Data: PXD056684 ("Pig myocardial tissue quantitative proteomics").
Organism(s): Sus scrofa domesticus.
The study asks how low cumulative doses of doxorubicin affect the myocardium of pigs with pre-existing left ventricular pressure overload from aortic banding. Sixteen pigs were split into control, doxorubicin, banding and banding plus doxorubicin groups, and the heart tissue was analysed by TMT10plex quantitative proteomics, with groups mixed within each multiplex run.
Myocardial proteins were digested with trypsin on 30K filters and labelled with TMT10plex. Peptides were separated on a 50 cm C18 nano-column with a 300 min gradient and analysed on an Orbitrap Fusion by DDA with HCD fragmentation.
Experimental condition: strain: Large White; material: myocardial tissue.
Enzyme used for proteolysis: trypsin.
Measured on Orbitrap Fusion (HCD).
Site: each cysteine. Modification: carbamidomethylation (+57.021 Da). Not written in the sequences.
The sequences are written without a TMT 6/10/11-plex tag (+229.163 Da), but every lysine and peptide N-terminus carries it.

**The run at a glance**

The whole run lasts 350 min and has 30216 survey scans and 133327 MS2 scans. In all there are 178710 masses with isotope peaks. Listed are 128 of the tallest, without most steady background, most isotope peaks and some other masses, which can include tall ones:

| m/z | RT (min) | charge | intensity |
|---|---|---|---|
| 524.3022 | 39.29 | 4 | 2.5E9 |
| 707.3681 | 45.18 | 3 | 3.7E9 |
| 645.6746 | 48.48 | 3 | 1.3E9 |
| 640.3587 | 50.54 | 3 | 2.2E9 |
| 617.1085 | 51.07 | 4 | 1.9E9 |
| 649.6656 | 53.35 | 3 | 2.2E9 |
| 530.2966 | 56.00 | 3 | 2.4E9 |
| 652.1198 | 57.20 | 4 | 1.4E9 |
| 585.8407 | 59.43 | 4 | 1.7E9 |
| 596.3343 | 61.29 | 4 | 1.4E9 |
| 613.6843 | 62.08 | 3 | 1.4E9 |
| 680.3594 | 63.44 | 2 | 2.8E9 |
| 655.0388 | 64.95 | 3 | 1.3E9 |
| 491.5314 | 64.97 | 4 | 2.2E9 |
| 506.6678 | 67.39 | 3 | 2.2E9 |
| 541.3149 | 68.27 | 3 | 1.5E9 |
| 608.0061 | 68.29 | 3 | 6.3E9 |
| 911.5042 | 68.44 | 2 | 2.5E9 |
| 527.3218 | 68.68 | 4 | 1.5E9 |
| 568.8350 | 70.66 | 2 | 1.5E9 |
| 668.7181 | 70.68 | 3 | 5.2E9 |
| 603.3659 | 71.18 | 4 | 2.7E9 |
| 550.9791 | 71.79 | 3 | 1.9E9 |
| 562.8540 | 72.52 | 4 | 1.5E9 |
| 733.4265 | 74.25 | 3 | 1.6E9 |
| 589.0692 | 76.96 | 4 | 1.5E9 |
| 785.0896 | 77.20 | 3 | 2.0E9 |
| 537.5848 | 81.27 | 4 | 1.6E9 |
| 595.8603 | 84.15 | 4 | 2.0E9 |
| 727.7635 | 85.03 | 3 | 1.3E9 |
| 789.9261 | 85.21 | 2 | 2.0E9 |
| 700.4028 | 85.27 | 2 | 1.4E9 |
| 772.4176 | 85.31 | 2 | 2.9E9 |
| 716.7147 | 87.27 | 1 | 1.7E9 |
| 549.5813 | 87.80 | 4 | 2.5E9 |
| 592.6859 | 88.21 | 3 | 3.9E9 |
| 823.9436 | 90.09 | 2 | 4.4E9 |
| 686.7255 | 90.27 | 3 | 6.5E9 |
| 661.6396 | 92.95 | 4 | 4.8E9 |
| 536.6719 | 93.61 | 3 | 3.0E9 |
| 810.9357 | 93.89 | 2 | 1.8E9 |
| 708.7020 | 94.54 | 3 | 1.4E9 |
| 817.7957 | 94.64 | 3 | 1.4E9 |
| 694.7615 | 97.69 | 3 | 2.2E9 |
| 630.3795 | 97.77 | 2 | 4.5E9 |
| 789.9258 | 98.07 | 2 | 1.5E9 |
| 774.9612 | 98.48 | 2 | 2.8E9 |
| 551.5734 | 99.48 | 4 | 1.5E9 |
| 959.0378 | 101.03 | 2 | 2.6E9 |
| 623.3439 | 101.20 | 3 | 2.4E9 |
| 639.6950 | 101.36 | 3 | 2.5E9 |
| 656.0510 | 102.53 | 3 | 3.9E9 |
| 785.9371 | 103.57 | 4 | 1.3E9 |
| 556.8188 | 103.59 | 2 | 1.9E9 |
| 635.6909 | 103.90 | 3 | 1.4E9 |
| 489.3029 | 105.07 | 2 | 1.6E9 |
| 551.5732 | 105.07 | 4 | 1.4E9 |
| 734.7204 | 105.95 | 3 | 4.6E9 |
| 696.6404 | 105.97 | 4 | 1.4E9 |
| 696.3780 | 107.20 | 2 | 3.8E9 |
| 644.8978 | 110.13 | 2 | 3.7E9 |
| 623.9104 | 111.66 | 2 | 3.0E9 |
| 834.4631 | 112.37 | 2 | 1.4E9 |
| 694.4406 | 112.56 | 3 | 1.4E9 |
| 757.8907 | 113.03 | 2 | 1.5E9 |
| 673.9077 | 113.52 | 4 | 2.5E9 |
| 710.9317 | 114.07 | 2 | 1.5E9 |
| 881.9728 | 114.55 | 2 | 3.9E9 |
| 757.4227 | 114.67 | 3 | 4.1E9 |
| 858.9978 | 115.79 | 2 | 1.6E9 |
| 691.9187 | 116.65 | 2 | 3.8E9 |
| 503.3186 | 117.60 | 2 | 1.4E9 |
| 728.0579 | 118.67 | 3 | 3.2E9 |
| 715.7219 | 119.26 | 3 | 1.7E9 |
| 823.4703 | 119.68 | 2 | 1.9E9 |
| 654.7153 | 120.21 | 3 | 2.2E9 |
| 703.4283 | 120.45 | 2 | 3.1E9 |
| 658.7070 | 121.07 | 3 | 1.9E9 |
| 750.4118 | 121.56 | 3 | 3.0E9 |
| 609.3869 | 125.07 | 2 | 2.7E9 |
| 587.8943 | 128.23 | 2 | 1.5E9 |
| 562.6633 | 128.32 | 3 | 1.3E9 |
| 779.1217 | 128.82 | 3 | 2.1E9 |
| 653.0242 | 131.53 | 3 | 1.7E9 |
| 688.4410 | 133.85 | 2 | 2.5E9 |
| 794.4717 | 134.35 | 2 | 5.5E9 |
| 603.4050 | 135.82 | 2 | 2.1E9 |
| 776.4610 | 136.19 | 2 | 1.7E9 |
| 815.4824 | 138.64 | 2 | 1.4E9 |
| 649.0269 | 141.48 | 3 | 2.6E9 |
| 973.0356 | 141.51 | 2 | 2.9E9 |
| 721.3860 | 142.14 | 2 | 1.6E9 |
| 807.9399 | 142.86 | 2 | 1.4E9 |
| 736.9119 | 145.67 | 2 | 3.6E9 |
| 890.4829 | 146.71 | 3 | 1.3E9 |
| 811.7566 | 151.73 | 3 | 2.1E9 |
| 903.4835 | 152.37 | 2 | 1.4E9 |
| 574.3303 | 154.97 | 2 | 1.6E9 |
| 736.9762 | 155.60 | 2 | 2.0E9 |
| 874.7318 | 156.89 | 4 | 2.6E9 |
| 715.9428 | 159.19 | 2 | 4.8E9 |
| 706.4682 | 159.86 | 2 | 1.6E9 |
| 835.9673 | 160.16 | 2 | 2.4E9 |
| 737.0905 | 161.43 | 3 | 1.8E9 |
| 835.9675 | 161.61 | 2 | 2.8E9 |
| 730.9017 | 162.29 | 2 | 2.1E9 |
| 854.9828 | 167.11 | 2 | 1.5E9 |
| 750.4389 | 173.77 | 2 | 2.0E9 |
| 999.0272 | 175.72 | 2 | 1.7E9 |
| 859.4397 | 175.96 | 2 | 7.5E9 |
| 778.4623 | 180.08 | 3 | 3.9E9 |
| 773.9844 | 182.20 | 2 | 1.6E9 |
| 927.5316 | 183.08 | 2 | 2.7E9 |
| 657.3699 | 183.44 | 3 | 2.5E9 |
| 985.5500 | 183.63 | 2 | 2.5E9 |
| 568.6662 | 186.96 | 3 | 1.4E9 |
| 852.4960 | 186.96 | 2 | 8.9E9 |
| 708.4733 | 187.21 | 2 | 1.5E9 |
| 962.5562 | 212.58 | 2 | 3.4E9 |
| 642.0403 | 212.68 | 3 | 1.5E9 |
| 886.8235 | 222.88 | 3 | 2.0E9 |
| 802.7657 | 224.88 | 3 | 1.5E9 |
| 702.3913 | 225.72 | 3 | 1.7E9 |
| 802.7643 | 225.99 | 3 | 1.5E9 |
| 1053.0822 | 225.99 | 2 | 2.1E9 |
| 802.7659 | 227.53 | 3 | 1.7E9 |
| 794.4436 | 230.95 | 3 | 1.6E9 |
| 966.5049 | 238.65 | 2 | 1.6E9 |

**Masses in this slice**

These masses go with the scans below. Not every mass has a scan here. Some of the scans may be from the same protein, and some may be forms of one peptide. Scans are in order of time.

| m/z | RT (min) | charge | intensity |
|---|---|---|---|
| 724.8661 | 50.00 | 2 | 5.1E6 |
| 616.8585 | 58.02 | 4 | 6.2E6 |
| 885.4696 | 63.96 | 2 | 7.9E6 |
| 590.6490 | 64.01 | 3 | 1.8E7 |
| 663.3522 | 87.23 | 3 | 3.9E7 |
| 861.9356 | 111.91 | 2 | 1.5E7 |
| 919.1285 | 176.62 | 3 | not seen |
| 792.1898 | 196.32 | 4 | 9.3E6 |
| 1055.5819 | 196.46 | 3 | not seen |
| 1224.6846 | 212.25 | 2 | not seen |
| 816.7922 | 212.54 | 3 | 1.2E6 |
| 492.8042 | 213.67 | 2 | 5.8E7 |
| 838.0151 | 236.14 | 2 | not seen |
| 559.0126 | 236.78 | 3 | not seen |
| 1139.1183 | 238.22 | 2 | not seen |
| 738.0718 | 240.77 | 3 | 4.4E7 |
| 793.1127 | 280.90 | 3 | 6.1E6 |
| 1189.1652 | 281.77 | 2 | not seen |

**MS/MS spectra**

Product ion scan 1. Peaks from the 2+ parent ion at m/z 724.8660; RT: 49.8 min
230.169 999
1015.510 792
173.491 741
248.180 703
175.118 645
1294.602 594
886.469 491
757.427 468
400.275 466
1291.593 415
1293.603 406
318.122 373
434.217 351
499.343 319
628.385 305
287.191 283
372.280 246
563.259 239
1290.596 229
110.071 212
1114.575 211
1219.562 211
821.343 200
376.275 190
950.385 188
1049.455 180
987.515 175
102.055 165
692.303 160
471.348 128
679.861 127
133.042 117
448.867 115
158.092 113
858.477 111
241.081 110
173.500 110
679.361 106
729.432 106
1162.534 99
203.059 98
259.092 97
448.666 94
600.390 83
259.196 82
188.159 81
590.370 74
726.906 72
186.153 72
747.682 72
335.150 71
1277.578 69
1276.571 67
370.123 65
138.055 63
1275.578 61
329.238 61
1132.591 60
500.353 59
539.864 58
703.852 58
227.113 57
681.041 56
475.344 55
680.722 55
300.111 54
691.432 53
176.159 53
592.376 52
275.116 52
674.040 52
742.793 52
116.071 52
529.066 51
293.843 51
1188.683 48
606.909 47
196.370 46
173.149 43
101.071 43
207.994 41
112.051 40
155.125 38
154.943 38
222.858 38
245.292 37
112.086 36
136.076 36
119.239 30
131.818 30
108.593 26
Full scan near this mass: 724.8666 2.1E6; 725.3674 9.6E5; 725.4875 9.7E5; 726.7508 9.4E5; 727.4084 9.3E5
Fragment ions: 175.12 -> y1 | 335.15 -> y2 | 434.22 -> y3 | 563.26 -> y4 | 692.30 -> y5 | 821.34 -> y6 | 950.39 -> y7 | 1049.46 -> y8 | 1162.53 -> y9 | 287.19 -> b1 | 400.28 -> b2 | 499.34 -> b3 | 628.39 -> b4 | 757.43 -> b5 | 886.47 -> b6 | 1015.51 -> b7 | 1114.58 -> b8 | 158.09 -> y1-NH3 | 318.12 -> y2-NH3 | 259.20 -> a1 | 372.28 -> a2 | 471.35 -> a3 | 600.39 -> a4 | 729.43 -> a5 | 858.48 -> a6 | 987.52 -> a7 | 241.08 -> internal EE-H2O | 259.09 -> internal EE | 102.06 -> immonium E | 112.09 -> immonium R-NH3 | 133.04 -> immonium C(cam) | 230.17 -> whole tag
Best match: GLVEEEEVCR (confidence 0.99)

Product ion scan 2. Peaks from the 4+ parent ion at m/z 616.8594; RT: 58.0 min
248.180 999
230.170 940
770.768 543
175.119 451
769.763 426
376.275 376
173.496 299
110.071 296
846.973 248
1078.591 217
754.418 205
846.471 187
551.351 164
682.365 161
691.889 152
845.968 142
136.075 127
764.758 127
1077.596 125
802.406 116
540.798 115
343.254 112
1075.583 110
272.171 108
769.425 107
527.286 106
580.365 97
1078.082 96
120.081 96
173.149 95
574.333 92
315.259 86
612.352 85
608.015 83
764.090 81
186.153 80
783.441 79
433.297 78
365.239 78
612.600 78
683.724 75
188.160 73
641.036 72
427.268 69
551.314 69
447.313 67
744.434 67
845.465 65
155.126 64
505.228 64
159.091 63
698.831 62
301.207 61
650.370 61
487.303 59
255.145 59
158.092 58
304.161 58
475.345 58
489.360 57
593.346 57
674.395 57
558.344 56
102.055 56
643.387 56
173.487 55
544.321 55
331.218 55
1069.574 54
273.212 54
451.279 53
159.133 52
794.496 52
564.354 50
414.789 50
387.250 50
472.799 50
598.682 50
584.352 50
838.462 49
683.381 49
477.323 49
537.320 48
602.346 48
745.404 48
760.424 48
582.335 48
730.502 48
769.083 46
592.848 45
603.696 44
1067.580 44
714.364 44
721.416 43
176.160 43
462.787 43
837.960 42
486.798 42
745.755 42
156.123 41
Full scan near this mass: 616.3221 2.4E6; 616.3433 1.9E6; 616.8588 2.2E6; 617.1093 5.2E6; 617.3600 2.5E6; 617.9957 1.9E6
Fragment ions: 175.12 -> y1 | 544.32 -> y4 | 643.39 -> y5 | 744.43 -> y6 | 551.35 -> y7^2 | 846.47 -> y12^2 | 387.25 -> b3^2 | 451.28 -> b4^2 | 486.80 -> b5^2 | 551.31 -> b6^2 | 682.37 -> b8^2 | 574.33 -> b9^3 | 608.02 -> b10^3 | 641.04 -> b11^3 | 683.72 -> b12^3 | 721.42 -> b13^3 | 158.09 -> y1-NH3 | 837.96 -> y12-NH3^2 | 612.35 -> precursor-H2O^4 | 612.60 -> precursor-NH3^4 | 102.06 -> immonium E | 120.08 -> immonium F | 230.17 -> whole tag | 838.46 -> y12-NH3^2 13C | 846.97 -> y12^2 13C
Best match: GKEQAEFDKTVQLQR (confidence 0.99)

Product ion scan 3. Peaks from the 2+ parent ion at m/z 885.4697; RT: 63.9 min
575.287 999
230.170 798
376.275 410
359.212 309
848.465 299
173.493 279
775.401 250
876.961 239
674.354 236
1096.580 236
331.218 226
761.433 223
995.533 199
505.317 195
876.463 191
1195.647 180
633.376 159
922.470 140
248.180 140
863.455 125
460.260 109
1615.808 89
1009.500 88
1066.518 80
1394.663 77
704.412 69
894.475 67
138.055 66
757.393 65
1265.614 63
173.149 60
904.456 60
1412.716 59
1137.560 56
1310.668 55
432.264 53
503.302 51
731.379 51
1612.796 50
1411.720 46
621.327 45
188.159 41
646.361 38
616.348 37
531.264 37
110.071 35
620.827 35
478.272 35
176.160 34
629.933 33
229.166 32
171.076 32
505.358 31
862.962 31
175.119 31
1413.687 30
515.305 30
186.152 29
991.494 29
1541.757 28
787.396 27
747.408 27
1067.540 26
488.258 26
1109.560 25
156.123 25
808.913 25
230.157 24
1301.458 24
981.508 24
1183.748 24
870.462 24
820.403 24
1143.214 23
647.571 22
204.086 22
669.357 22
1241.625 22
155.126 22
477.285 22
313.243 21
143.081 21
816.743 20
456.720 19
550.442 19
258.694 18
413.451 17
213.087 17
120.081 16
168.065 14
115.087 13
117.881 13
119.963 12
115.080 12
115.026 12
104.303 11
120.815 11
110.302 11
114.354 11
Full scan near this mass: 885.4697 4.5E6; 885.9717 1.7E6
Fragment ions: 376.28 -> y1 | 505.32 -> y2 | 633.38 -> y3 | 704.41 -> y4 | 761.43 -> y5 | 848.47 -> y6 | 995.53 -> y7 | 1096.58 -> y8 | 1195.65 -> y9 | 1310.67 -> y10 | 1411.72 -> y11 | 359.21 -> b1 | 460.26 -> b2 | 575.29 -> b3 | 674.35 -> b4 | 775.40 -> b5 | 922.47 -> b6 | 1009.50 -> b7 | 1066.52 -> b8 | 1137.56 -> b9 | 1265.61 -> b10 | 1394.66 -> b11 | 616.35 -> y3-NH3 | 757.39 -> b5-H2O | 904.46 -> b6-H2O | 991.49 -> b7-H2O | 331.22 -> a1 | 432.26 -> a2 | 646.36 -> a4 | 747.41 -> a5 | 894.48 -> a6 | 981.51 -> a7 | 1109.56 -> a9 | 876.46 -> precursor-H2O^2 | 876.96 -> precursor-NH3^2 | 120.08 -> immonium F | 230.17 -> whole tag | 1412.72 -> y11 13C
Best match: ETDVTFSGAQEK (confidence 0.99)

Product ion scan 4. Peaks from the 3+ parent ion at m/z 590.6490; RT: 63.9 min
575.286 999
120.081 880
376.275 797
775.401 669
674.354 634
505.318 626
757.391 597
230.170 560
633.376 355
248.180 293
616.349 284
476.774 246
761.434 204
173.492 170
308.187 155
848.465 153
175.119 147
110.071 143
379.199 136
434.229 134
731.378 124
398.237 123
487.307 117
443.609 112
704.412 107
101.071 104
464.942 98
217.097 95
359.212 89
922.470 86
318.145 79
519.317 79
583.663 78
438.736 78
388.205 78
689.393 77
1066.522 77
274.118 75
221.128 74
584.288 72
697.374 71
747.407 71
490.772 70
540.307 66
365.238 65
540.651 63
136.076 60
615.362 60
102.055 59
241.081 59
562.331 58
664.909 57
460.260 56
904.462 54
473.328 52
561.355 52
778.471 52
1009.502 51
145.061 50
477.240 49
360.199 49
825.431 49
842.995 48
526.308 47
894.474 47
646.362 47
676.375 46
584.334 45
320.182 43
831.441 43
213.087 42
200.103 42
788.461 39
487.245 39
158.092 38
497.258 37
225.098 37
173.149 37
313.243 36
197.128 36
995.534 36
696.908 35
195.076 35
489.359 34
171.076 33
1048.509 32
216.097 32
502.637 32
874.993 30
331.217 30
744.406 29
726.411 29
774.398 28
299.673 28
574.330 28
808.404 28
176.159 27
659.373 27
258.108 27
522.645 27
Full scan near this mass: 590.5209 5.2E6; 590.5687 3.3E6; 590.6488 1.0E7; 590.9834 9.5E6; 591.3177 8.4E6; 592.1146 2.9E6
The same neutral mass as scan 3, in a different charge state and at about the same time. Recurring here: scan 3's b8, y1, y2, y3, y4, y5, y6 and y7.
Fragment ions: 376.28 -> y1 | 505.32 -> y2 | 633.38 -> y3 | 704.41 -> y4 | 761.43 -> y5 | 848.47 -> y6 | 995.53 -> y7 | 359.21 -> b1 | 460.26 -> b2 | 575.29 -> b3 | 674.35 -> b4 | 775.40 -> b5 | 922.47 -> b6 | 1009.50 -> b7 | 1066.52 -> b8 | 487.31 -> y2-H2O | 615.36 -> y3-H2O | 616.35 -> y3-NH3 | 308.19 -> y3-H2O^2 | 744.41 -> y5-NH3 | 831.44 -> y6-NH3 | 757.39 -> b5-H2O | 904.46 -> b6-H2O | 1048.51 -> b8-H2O | 331.22 -> a1 | 646.36 -> a4 | 747.41 -> a5 | 894.47 -> a6 | 145.06 -> internal SG | 200.10 -> internal AQ | 216.10 -> internal SGA | 258.11 -> internal QE | 101.07 -> immonium Q | 102.06 -> immonium E | 120.08 -> immonium F | 230.17 -> whole tag
Best match: ETDVTFSGAQEK (confidence 0.99)
Further peaks fit a co-eluting peptide: KKM[Oxidation]EGDLNEMEIQLSHANR (5+, m/z 590.12): 175.12 -> y1 | 360.20 -> y3 | 497.26 -> y4 | 584.29 -> y5 | 697.37 -> y6 | 825.43 -> y7

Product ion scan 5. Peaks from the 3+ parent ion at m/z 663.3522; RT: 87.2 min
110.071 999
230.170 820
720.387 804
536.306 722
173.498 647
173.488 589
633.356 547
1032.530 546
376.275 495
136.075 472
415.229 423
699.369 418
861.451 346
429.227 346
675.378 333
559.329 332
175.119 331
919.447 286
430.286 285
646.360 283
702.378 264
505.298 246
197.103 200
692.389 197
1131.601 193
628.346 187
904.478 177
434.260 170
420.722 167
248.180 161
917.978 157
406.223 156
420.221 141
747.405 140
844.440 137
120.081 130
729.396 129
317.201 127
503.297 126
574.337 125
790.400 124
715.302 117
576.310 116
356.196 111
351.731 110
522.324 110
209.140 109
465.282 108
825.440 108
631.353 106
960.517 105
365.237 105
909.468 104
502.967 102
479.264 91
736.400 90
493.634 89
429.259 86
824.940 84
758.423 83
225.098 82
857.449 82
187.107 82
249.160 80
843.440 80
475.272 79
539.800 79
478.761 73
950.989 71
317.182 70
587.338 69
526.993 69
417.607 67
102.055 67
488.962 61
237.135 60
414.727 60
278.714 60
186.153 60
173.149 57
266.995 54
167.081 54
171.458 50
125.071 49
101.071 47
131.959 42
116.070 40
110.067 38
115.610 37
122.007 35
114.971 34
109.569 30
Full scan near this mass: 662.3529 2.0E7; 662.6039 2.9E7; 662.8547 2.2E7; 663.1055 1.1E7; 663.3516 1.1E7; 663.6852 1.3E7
Fragment ions: 175.12 -> y1 | 576.31 -> y5 | 675.38 -> y6 | 790.40 -> y7 | 919.45 -> y8 | 1032.53 -> y9 | 1131.60 -> y10 | 434.26 -> b2 | 505.30 -> b3 | 633.36 -> b4 | 720.39 -> b5 | 857.45 -> b6 | 429.23 -> b6^2 | 478.76 -> b7^2 | 702.38 -> b5-H2O | 420.22 -> b6-H2O^2 | 692.39 -> a5 | 479.26 -> internal HVLE | 101.07 -> immonium Q | 102.06 -> immonium E | 110.07 -> immonium H | 120.08 -> immonium F | 230.17 -> whole tag
Best match: GFAQSHVLEDVSQSVR (confidence 0.99)

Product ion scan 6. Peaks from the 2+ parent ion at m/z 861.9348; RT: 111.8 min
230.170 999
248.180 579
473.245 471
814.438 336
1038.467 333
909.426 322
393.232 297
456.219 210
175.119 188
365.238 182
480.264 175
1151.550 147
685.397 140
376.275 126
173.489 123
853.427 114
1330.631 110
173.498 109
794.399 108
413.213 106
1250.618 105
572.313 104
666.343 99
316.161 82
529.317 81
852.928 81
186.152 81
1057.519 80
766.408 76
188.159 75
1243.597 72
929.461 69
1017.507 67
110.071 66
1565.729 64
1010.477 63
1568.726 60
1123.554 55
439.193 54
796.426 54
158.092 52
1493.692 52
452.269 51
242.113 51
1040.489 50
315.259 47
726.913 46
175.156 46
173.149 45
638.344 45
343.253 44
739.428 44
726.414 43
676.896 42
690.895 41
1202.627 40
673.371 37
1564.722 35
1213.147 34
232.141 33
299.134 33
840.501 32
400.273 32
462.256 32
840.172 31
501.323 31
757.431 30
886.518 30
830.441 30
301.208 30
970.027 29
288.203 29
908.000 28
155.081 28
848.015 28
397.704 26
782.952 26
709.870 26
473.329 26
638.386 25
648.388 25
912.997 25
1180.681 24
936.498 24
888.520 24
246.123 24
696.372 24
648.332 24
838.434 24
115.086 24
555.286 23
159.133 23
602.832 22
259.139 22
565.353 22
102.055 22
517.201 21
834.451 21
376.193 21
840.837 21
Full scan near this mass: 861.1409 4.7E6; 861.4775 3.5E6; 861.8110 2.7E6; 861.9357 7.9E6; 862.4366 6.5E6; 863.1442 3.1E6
Fragment ions: 175.12 -> y1 | 232.14 -> y2 | 376.19 -> y4 | 473.25 -> y5 | 572.31 -> y6 | 685.40 -> y7 | 814.44 -> y8 | 929.46 -> y9 | 1057.52 -> y10 | 1243.60 -> y11 | 1330.63 -> y12 | 393.23 -> b1 | 480.26 -> b2 | 666.34 -> b3 | 794.40 -> b4 | 909.43 -> b5 | 1038.47 -> b6 | 1151.55 -> b7 | 1250.62 -> b8 | 158.09 -> y1-NH3 | 456.22 -> y5-NH3 | 555.29 -> y6-NH3 | 796.43 -> y8-H2O | 1040.49 -> y10-NH3 | 462.26 -> b2-H2O | 648.33 -> b3-H2O | 365.24 -> a1 | 452.27 -> a2 | 638.34 -> a3 | 766.41 -> a4 | 1010.48 -> a6 | 1123.55 -> a7 | 852.93 -> precursor-H2O^2 | 853.43 -> precursor-NH3^2 | 155.08 -> internal PG | 242.11 -> internal PGS | 299.13 -> internal PGSG | 517.20 -> internal SWQD | 102.06 -> immonium E | 230.17 -> whole tag
Best match: YSWQDEIVPGSGR (confidence 0.99)

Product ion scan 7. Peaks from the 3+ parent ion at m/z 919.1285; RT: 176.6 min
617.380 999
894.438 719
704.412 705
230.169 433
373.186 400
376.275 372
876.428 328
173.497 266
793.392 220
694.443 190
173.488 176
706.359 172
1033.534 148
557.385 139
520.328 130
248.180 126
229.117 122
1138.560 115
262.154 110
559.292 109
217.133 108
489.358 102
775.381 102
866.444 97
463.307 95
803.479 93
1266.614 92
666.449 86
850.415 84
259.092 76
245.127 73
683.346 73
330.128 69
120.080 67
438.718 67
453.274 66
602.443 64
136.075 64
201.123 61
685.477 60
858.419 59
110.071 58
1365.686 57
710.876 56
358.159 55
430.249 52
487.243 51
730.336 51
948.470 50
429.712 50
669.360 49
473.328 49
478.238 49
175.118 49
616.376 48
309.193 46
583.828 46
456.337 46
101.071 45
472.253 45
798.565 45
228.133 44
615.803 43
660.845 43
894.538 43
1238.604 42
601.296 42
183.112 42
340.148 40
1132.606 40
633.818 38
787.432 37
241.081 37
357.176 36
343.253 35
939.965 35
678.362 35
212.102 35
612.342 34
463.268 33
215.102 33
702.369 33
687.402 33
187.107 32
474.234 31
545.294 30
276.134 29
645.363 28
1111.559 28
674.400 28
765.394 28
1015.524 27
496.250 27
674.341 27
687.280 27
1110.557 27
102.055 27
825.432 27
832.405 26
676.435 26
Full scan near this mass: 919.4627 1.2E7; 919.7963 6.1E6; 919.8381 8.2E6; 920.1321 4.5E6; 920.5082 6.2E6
Fragment ions: 376.28 -> y1 | 463.31 -> y2 | 520.33 -> y3 | 617.38 -> y4 | 309.19 -> y4^2 | 704.41 -> y5 | 803.48 -> y6 | 1033.53 -> y8 | 1132.61 -> y9 | 430.25 -> b2 | 559.29 -> b3 | 706.36 -> b4 | 793.39 -> b5 | 894.44 -> b6 | 1138.56 -> b8 | 1266.61 -> b9 | 1365.69 -> b10 | 1015.52 -> y8-H2O | 775.38 -> b5-H2O | 876.43 -> b6-H2O | 678.36 -> a4 | 765.39 -> a5 | 866.44 -> a6 | 1110.56 -> a8 | 187.11 -> internal VS | 201.12 -> internal VE-CO | 215.10 -> internal VD | 217.13 -> internal PF-CO | 228.13 -> internal QV | 229.12 -> internal VE | 241.08 -> internal EE-H2O | 245.13 -> internal PF | 259.09 -> internal EE | 276.13 -> internal FQ | 330.13 -> internal VDD | 340.15 -> internal VEE-H2O | 357.18 -> internal QVE | 358.16 -> internal VEE | 373.19 -> internal PFQ | 472.25 -> internal PFQV | 474.23 -> internal TPFQ | 601.30 -> internal PFQVE | 730.34 -> internal PFQVEE | 101.07 -> immonium Q | 102.06 -> immonium E | 120.08 -> immonium F | 230.17 -> whole tag | 1111.56 -> a8 13C
Best match: AEEFSTPFQVEEVDDVSPGSK (confidence 0.99)

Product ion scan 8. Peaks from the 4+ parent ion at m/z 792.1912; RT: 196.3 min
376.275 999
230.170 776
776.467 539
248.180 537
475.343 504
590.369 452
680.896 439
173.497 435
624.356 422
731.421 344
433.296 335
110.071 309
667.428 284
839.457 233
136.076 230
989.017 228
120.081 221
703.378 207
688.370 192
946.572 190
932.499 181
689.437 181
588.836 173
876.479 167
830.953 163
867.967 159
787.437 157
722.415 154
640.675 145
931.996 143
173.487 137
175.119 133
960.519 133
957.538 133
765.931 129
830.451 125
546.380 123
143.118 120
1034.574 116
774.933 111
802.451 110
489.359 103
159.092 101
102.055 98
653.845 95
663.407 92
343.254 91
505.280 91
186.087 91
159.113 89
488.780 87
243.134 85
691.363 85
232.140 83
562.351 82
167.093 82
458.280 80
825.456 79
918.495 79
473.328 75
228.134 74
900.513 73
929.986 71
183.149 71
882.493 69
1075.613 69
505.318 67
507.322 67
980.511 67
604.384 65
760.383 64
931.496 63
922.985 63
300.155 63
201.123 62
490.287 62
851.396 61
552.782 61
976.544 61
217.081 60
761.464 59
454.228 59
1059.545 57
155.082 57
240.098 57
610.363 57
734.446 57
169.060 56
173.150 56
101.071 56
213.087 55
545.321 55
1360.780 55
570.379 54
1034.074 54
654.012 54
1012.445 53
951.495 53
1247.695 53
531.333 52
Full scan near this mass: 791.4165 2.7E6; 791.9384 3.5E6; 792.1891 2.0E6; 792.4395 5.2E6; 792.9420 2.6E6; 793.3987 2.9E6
Fragment ions: 376.28 -> y1 | 475.34 -> y2 | 590.37 -> y3 | 689.44 -> y4 | 776.47 -> y5 | 946.57 -> y7 | 1075.61 -> y8 | 976.54 -> b4 | 488.78 -> b4^2 | 545.32 -> b5^2 | 588.84 -> b6^2 | 1247.70 -> b7 | 624.36 -> b7^2 | 1360.78 -> b8 | 680.90 -> b8^2 | 731.42 -> b9^2 | 774.93 -> b10^2 | 839.46 -> b11^2 | 867.97 -> b12^2 | 932.00 -> b13^2 | 989.02 -> b15^2 | 722.42 -> b9-H2O^2 | 765.93 -> b10-H2O^2 | 830.45 -> b11-H2O^2 | 922.99 -> b13-H2O^2 | 951.50 -> b14-H2O^2 | 980.51 -> b15-NH3^2 | 787.44 -> precursor-H2O^4 | 186.09 -> internal GQ | 201.12 -> internal LS | 217.08 -> internal SE | 228.13 -> internal GGL | 243.13 -> internal EL | 300.16 -> internal GLE | 101.07 -> immonium Q | 102.06 -> immonium E | 230.17 -> whole tag | 830.95 -> b11-H2O^2 13C | 932.50 -> b13^2 13C
Best match: MKEELSALTSEGQGGLEGISVDVK isolated at M+1 (confidence 0.99)

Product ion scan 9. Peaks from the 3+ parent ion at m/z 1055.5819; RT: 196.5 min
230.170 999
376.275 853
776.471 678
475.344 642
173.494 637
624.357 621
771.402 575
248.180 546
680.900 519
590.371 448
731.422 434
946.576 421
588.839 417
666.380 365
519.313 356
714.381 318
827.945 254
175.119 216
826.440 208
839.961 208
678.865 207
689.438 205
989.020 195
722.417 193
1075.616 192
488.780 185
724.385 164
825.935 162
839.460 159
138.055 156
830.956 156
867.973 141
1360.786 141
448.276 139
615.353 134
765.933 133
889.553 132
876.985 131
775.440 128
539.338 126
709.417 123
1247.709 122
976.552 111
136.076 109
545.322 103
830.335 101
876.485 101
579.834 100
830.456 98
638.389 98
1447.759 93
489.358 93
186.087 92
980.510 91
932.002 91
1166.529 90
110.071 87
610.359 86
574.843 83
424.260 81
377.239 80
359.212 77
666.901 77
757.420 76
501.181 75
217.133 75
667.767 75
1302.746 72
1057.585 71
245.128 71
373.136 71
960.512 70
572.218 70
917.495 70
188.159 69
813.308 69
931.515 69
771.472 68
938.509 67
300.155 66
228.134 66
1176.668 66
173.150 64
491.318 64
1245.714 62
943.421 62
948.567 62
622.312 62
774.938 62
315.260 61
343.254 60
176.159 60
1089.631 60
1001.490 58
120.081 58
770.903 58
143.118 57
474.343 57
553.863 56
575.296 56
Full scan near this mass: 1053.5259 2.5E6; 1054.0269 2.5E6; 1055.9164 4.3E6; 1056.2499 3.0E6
Fragment ions: 376.28 -> y1 | 475.34 -> y2 | 590.37 -> y3 | 689.44 -> y4 | 776.47 -> y5 | 889.55 -> y6 | 946.58 -> y7 | 1075.62 -> y8 | 1245.71 -> y10 | 1302.75 -> y11 | 424.26 -> b3^2 | 976.55 -> b4 | 488.78 -> b4^2 | 1089.63 -> b5 | 545.32 -> b5^2 | 1176.67 -> b6 | 588.84 -> b6^2 | 1247.71 -> b7 | 624.36 -> b7^2 | 1360.79 -> b8 | 680.90 -> b8^2 | 731.42 -> b9^2 | 774.94 -> b10^2 | 839.46 -> b11^2 | 867.97 -> b12^2 | 932.00 -> b13^2 | 960.51 -> b14^2 | 989.02 -> b15^2 | 579.83 -> b6-H2O^2 | 615.35 -> b7-H2O^2 | 722.42 -> b9-H2O^2 | 765.93 -> b10-H2O^2 | 830.46 -> b11-H2O^2 | 980.51 -> b15-NH3^2 | 186.09 -> internal GQ | 228.13 -> internal GGL | 300.16 -> internal GLE | 230.17 -> whole tag | 830.96 -> b11-H2O^2 13C | 839.96 -> b11^2 13C
Best match: MKEELSALTSEGQGGLEGISVDVK (confidence 0.99)

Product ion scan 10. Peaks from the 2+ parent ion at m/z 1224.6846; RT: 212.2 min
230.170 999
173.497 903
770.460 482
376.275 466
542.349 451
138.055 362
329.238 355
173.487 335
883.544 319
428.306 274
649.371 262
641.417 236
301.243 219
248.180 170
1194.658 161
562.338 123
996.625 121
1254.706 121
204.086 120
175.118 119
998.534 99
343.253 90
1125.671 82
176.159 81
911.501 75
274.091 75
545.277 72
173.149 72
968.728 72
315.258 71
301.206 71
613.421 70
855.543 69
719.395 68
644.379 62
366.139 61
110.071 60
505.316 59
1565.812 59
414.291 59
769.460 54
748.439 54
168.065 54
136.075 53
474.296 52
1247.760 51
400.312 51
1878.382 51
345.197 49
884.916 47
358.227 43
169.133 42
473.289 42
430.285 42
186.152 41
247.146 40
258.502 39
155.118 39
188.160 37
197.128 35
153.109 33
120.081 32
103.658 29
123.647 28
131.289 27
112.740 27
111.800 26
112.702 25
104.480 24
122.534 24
Fragment ions: 376.28 -> y1 | 505.32 -> y2 | 562.34 -> y3 | 649.37 -> y4 | 748.44 -> y5 | 911.50 -> y6 | 998.53 -> y7 | 1194.66 -> y9 | 1565.81 -> y12 | 329.24 -> b1 | 428.31 -> b2 | 542.35 -> b3 | 641.42 -> b4 | 770.46 -> b5 | 883.54 -> b6 | 996.63 -> b7 | 1125.67 -> b8 | 1254.71 -> b9 | 301.24 -> a1 | 400.31 -> a2 | 613.42 -> a4 | 855.54 -> a6 | 169.13 -> internal PV-CO | 197.13 -> internal PV | 136.08 -> immonium Y | 230.17 -> whole tag
Best match: VVNVEIIEEPVSYVSGEK (confidence 0.99)

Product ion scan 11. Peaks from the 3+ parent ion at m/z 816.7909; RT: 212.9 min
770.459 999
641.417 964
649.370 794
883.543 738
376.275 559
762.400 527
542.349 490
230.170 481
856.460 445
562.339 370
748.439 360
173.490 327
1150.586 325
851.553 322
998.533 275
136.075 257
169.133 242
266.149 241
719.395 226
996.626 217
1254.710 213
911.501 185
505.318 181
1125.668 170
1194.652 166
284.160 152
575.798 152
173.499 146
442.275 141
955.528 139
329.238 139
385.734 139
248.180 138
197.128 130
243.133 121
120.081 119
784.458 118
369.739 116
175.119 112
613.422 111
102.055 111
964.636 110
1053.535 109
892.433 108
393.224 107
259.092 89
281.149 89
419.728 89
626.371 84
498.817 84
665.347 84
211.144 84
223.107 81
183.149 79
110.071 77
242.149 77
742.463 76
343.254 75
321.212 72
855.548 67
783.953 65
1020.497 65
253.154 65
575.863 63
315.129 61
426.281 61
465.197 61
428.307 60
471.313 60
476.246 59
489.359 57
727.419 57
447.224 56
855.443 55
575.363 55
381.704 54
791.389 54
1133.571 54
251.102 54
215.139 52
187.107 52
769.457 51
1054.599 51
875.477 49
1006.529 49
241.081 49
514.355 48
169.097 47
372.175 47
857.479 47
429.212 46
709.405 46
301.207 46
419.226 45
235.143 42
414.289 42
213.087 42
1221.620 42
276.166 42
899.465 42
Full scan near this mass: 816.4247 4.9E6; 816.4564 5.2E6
The same neutral mass as scan 10, at another charge. Shared peaks include scan 10's y1, y2, y3, y4, y5, y6, y7 and y9.
Fragment ions: 376.28 -> y1 | 505.32 -> y2 | 562.34 -> y3 | 649.37 -> y4 | 748.44 -> y5 | 911.50 -> y6 | 998.53 -> y7 | 1194.65 -> y9 | 329.24 -> b1 | 428.31 -> b2 | 542.35 -> b3 | 641.42 -> b4 | 770.46 -> b5 | 883.54 -> b6 | 996.63 -> b7 | 1125.67 -> b8 | 1254.71 -> b9 | 514.36 -> a3 | 613.42 -> a4 | 742.46 -> a5 | 855.55 -> a6 | 169.10 -> internal VS-H2O | 169.13 -> internal PV-CO | 187.11 -> internal VS | 197.13 -> internal PV | 215.14 -> internal EI-CO | 223.11 -> internal SY-CO | 241.08 -> internal EE-H2O | 243.13 -> internal EI | 251.10 -> internal SY | 259.09 -> internal EE | 266.15 -> internal PVS-H2O | 284.16 -> internal PVS | 372.18 -> internal IEE | 447.22 -> internal PVSY | 102.06 -> immonium E | 136.08 -> immonium Y | 230.17 -> whole tag
Best match: VVNVEIIEEPVSYVSGEK (confidence 0.99)
Further peaks fit a co-eluting peptide: AIGAVPLIQGEYMIPCEK (3+, m/z 816.45): 414.29 -> b2 | 471.31 -> b3 | 665.35 -> y3 | 762.40 -> y4 | 851.55 -> b7 | 964.64 -> b8 | 1006.53 -> y6

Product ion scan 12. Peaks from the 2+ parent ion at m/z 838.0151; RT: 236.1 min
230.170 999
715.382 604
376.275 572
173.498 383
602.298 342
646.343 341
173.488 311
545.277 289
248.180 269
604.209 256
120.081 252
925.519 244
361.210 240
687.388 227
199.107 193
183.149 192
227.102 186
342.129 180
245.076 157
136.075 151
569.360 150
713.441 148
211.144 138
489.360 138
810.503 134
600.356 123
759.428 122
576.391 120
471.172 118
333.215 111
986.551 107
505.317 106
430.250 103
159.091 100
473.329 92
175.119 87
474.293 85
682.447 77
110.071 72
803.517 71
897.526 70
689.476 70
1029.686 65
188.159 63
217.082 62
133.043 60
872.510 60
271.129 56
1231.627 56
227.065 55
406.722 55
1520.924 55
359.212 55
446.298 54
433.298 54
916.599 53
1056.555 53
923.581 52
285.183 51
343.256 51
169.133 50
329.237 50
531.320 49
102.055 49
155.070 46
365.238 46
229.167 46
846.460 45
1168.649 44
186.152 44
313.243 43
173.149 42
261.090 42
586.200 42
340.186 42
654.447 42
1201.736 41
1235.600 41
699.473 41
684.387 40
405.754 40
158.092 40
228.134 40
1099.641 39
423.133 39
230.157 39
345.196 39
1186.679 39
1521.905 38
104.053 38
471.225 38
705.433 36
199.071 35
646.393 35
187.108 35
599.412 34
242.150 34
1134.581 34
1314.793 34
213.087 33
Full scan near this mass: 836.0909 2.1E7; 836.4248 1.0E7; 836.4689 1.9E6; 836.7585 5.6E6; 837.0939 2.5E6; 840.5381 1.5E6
Fragment ions: 376.28 -> y1 | 489.36 -> y2 | 576.39 -> y3 | 689.48 -> y4 | 803.52 -> y5 | 916.60 -> y6 | 1029.69 -> y7 | 1201.74 -> y9 | 361.21 -> b1 | 474.29 -> b2 | 531.32 -> b3 | 646.34 -> b4 | 759.43 -> b5 | 872.51 -> b6 | 986.55 -> b7 | 1099.64 -> b8 | 1186.68 -> b9 | 1168.65 -> b9-H2O | 333.22 -> a1 | 446.30 -> a2 | 104.05 -> immonium M | 230.17 -> whole tag
Best match: MIGDIINLSLK (confidence 0.99)

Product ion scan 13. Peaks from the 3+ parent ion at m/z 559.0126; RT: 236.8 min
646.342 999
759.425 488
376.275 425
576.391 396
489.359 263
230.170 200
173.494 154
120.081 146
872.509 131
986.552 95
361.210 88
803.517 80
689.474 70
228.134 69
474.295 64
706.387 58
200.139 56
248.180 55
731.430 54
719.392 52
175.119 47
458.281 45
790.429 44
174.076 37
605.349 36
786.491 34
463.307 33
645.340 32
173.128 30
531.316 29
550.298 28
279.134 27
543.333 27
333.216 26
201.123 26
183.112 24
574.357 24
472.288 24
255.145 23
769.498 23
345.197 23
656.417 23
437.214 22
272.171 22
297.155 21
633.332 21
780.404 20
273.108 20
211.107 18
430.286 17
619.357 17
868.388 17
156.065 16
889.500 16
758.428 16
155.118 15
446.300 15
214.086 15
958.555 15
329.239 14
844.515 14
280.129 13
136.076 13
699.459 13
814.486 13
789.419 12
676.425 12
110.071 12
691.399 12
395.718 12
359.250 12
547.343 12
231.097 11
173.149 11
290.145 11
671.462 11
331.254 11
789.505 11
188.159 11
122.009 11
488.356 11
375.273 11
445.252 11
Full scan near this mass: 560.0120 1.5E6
Same neutral mass as scan 12, in a different charge state. The peaks in common include scan 12's b5, b6, b7, y1, y2, y3, y4 and y5.
Fragment ions: 376.28 -> y1 | 489.36 -> y2 | 576.39 -> y3 | 689.47 -> y4 | 803.52 -> y5 | 361.21 -> b1 | 474.30 -> b2 | 531.32 -> b3 | 646.34 -> b4 | 759.43 -> b5 | 872.51 -> b6 | 986.55 -> b7 | 359.25 -> y1-NH3 | 671.46 -> y4-H2O | 786.49 -> y5-NH3 | 333.22 -> a1 | 446.30 -> a2 | 731.43 -> a5 | 844.52 -> a6 | 958.56 -> a7 | 173.13 -> internal LS-CO | 183.11 -> internal LS-H2O | 200.14 -> internal IN-CO | 201.12 -> internal LS | 228.13 -> internal IN | 230.17 -> whole tag
Best match: MIGDIINLSLK (confidence 0.99)

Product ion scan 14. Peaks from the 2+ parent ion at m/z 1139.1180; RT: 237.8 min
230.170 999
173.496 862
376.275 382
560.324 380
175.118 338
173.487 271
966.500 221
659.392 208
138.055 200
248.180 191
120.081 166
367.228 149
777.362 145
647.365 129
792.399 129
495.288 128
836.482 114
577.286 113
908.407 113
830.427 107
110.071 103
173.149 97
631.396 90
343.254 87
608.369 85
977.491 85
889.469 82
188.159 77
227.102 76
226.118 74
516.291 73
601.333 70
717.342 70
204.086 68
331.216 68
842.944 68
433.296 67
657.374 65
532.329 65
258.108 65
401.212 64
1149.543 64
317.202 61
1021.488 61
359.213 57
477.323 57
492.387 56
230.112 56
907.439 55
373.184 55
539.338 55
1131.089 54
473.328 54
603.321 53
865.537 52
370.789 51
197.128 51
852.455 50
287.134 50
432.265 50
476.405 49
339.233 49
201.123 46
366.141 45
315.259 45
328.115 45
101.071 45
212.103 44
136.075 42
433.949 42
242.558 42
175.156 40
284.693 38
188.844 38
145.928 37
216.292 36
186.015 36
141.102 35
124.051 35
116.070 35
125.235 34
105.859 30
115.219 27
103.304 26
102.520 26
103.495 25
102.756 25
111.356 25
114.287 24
Fragment ions: 175.12 -> y1 | 401.21 -> y3 | 601.33 -> y5 | 367.23 -> b1 | 495.29 -> b2 | 608.37 -> b3 | 836.48 -> b5 | 287.13 -> y2-NH3 | 339.23 -> a1 | 101.07 -> immonium Q | 110.07 -> immonium H | 230.17 -> whole tag
Best match: HQLVEVIEQLEESLPER (confidence 0.90)

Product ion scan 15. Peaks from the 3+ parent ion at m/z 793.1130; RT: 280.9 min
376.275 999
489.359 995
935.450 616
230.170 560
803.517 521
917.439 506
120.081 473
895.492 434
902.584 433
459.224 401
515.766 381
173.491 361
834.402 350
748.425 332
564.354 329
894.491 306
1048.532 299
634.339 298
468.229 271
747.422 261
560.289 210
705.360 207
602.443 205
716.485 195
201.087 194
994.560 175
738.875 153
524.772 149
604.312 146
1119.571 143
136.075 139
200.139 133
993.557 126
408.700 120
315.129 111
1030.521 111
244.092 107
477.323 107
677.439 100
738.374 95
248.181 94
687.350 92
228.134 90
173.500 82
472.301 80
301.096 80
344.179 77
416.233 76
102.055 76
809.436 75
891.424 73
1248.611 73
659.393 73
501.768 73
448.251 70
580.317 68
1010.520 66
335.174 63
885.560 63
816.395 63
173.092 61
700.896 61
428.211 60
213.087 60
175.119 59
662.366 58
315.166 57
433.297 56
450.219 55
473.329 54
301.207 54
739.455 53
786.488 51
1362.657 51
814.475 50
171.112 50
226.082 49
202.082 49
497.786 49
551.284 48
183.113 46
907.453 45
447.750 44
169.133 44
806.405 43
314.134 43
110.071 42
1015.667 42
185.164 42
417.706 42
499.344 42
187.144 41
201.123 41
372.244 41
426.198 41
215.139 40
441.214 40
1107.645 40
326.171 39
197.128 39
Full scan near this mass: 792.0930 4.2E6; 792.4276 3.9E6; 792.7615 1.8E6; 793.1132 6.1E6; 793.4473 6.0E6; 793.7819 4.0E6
Fragment ions: 376.28 -> y1 | 489.36 -> y2 | 602.44 -> y3 | 716.49 -> y4 | 803.52 -> y5 | 902.58 -> y6 | 1015.67 -> y7 | 301.21 -> b1 | 416.23 -> b2 | 604.31 -> b4 | 705.36 -> b5 | 834.40 -> b6 | 935.45 -> b7 | 1048.53 -> b8 | 1119.57 -> b9 | 1248.61 -> b10 | 1362.66 -> b11 | 786.49 -> y5-NH3 | 885.56 -> y6-NH3 | 687.35 -> b5-H2O | 816.40 -> b6-H2O | 917.44 -> b7-H2O | 1030.52 -> b8-H2O | 806.41 -> a6 | 907.45 -> a7 | 173.09 -> internal AE-CO | 187.14 -> internal TI-CO | 197.13 -> internal TI-H2O | 200.14 -> internal NI-CO | 201.09 -> internal AE | 202.08 -> internal SN | 215.14 -> internal TI | 226.08 -> internal EN-H2O | 228.13 -> internal NI | 244.09 -> internal EN | 315.13 -> internal AEN | 315.17 -> internal SNI | 326.17 -> internal ETI-H2O | 344.18 -> internal ETI | 428.21 -> internal IAEN | 102.06 -> immonium E | 230.17 -> whole tag
Best match: ADSTTETIAENIVSNILK (confidence 0.99)

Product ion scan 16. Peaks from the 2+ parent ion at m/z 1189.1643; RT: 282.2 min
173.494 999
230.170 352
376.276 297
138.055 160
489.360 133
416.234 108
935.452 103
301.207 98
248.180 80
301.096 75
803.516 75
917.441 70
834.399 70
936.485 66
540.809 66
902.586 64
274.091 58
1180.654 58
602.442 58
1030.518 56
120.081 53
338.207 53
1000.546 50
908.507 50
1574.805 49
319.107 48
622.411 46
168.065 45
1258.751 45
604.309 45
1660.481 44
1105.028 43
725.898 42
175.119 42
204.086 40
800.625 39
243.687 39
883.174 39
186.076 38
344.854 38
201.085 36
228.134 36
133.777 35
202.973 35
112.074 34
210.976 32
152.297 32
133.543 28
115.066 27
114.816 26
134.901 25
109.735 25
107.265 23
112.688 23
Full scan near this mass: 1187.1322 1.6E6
The same neutral mass as scan 15, at another charge. Shared peaks include scan 15's b4, b6, b7, y1, y2, y3, y5 and y6.
Fragment ions: 376.28 -> y1 | 489.36 -> y2 | 602.44 -> y3 | 803.52 -> y5 | 902.59 -> y6 | 1258.75 -> y9 | 301.21 -> b1 | 416.23 -> b2 | 604.31 -> b4 | 834.40 -> b6 | 935.45 -> b7 | 1574.81 -> b13 | 917.44 -> b7-H2O | 1030.52 -> b8-H2O | 1180.65 -> precursor-NH3^2 | 230.17 -> whole tag
Best match: ADSTTETIAENIVSNILK (confidence 0.99)

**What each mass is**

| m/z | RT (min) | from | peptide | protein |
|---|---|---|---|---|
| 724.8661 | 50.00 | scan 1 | GLVEEEEVCR | IF rod domain-containing protein (A0A8D1IC22) |
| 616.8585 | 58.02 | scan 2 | GKEQAEFDKTVQLQR | IF rod domain-containing protein (A0A8D1IC22) |
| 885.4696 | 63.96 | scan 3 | ETDVTFSGAQEK | IF rod domain-containing protein (A0A8D1IC22) |
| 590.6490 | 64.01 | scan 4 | ETDVTFSGAQEK | IF rod domain-containing protein (A0A8D1IC22) |
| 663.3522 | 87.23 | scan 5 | GFAQSHVLEDVSQSVR | IF rod domain-containing protein (A0A8D1IC22) |
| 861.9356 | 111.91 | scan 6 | YSWQDEIVPGSGR | IF rod domain-containing protein (A0A8D1IC22) |
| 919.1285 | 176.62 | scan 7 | AEEFSTPFQVEEVDDVSPGSK | IF rod domain-containing protein (A0A8D1IC22) |
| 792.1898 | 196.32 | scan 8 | MKEELSALTSEGQGGLEGISVDVK isolated at M+1 | IF rod domain-containing protein (A0A8D1IC22) |
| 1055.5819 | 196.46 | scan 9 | MKEELSALTSEGQGGLEGISVDVK | IF rod domain-containing protein (A0A8D1IC22) |
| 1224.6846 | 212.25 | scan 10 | VVNVEIIEEPVSYVSGEK | IF rod domain-containing protein (A0A8D1IC22) |
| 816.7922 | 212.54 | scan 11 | VVNVEIIEEPVSYVSGEK | IF rod domain-containing protein (A0A8D1IC22) |
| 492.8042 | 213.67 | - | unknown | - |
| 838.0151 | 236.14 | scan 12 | MIGDIINLSLK | IF rod domain-containing protein (A0A8D1IC22) |
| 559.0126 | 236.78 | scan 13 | MIGDIINLSLK | IF rod domain-containing protein (A0A8D1IC22) |
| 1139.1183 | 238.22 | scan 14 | HQLVEVIEQLEESLPER | IF rod domain-containing protein (A0A8D1IC22) |
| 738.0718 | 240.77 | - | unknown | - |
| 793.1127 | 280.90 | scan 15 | ADSTTETIAENIVSNILK | IF rod domain-containing protein (A0A8D1IC22) |
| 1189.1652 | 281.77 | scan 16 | ADSTTETIAENIVSNILK | IF rod domain-containing protein (A0A8D1IC22) |

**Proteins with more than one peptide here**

- Scans 1, 2, 3, 4, 5, 6, 7, 8, 9, 10, 11, 12, 13, 14, 15 and 16: 11 peptides of IF rod domain-containing protein (A0A8D1IC22). These scans cover residues 621-638, 715-725, 733-793, 855-867, 938-978, 1101-1116 and 1516-1530 of its 1561 residues.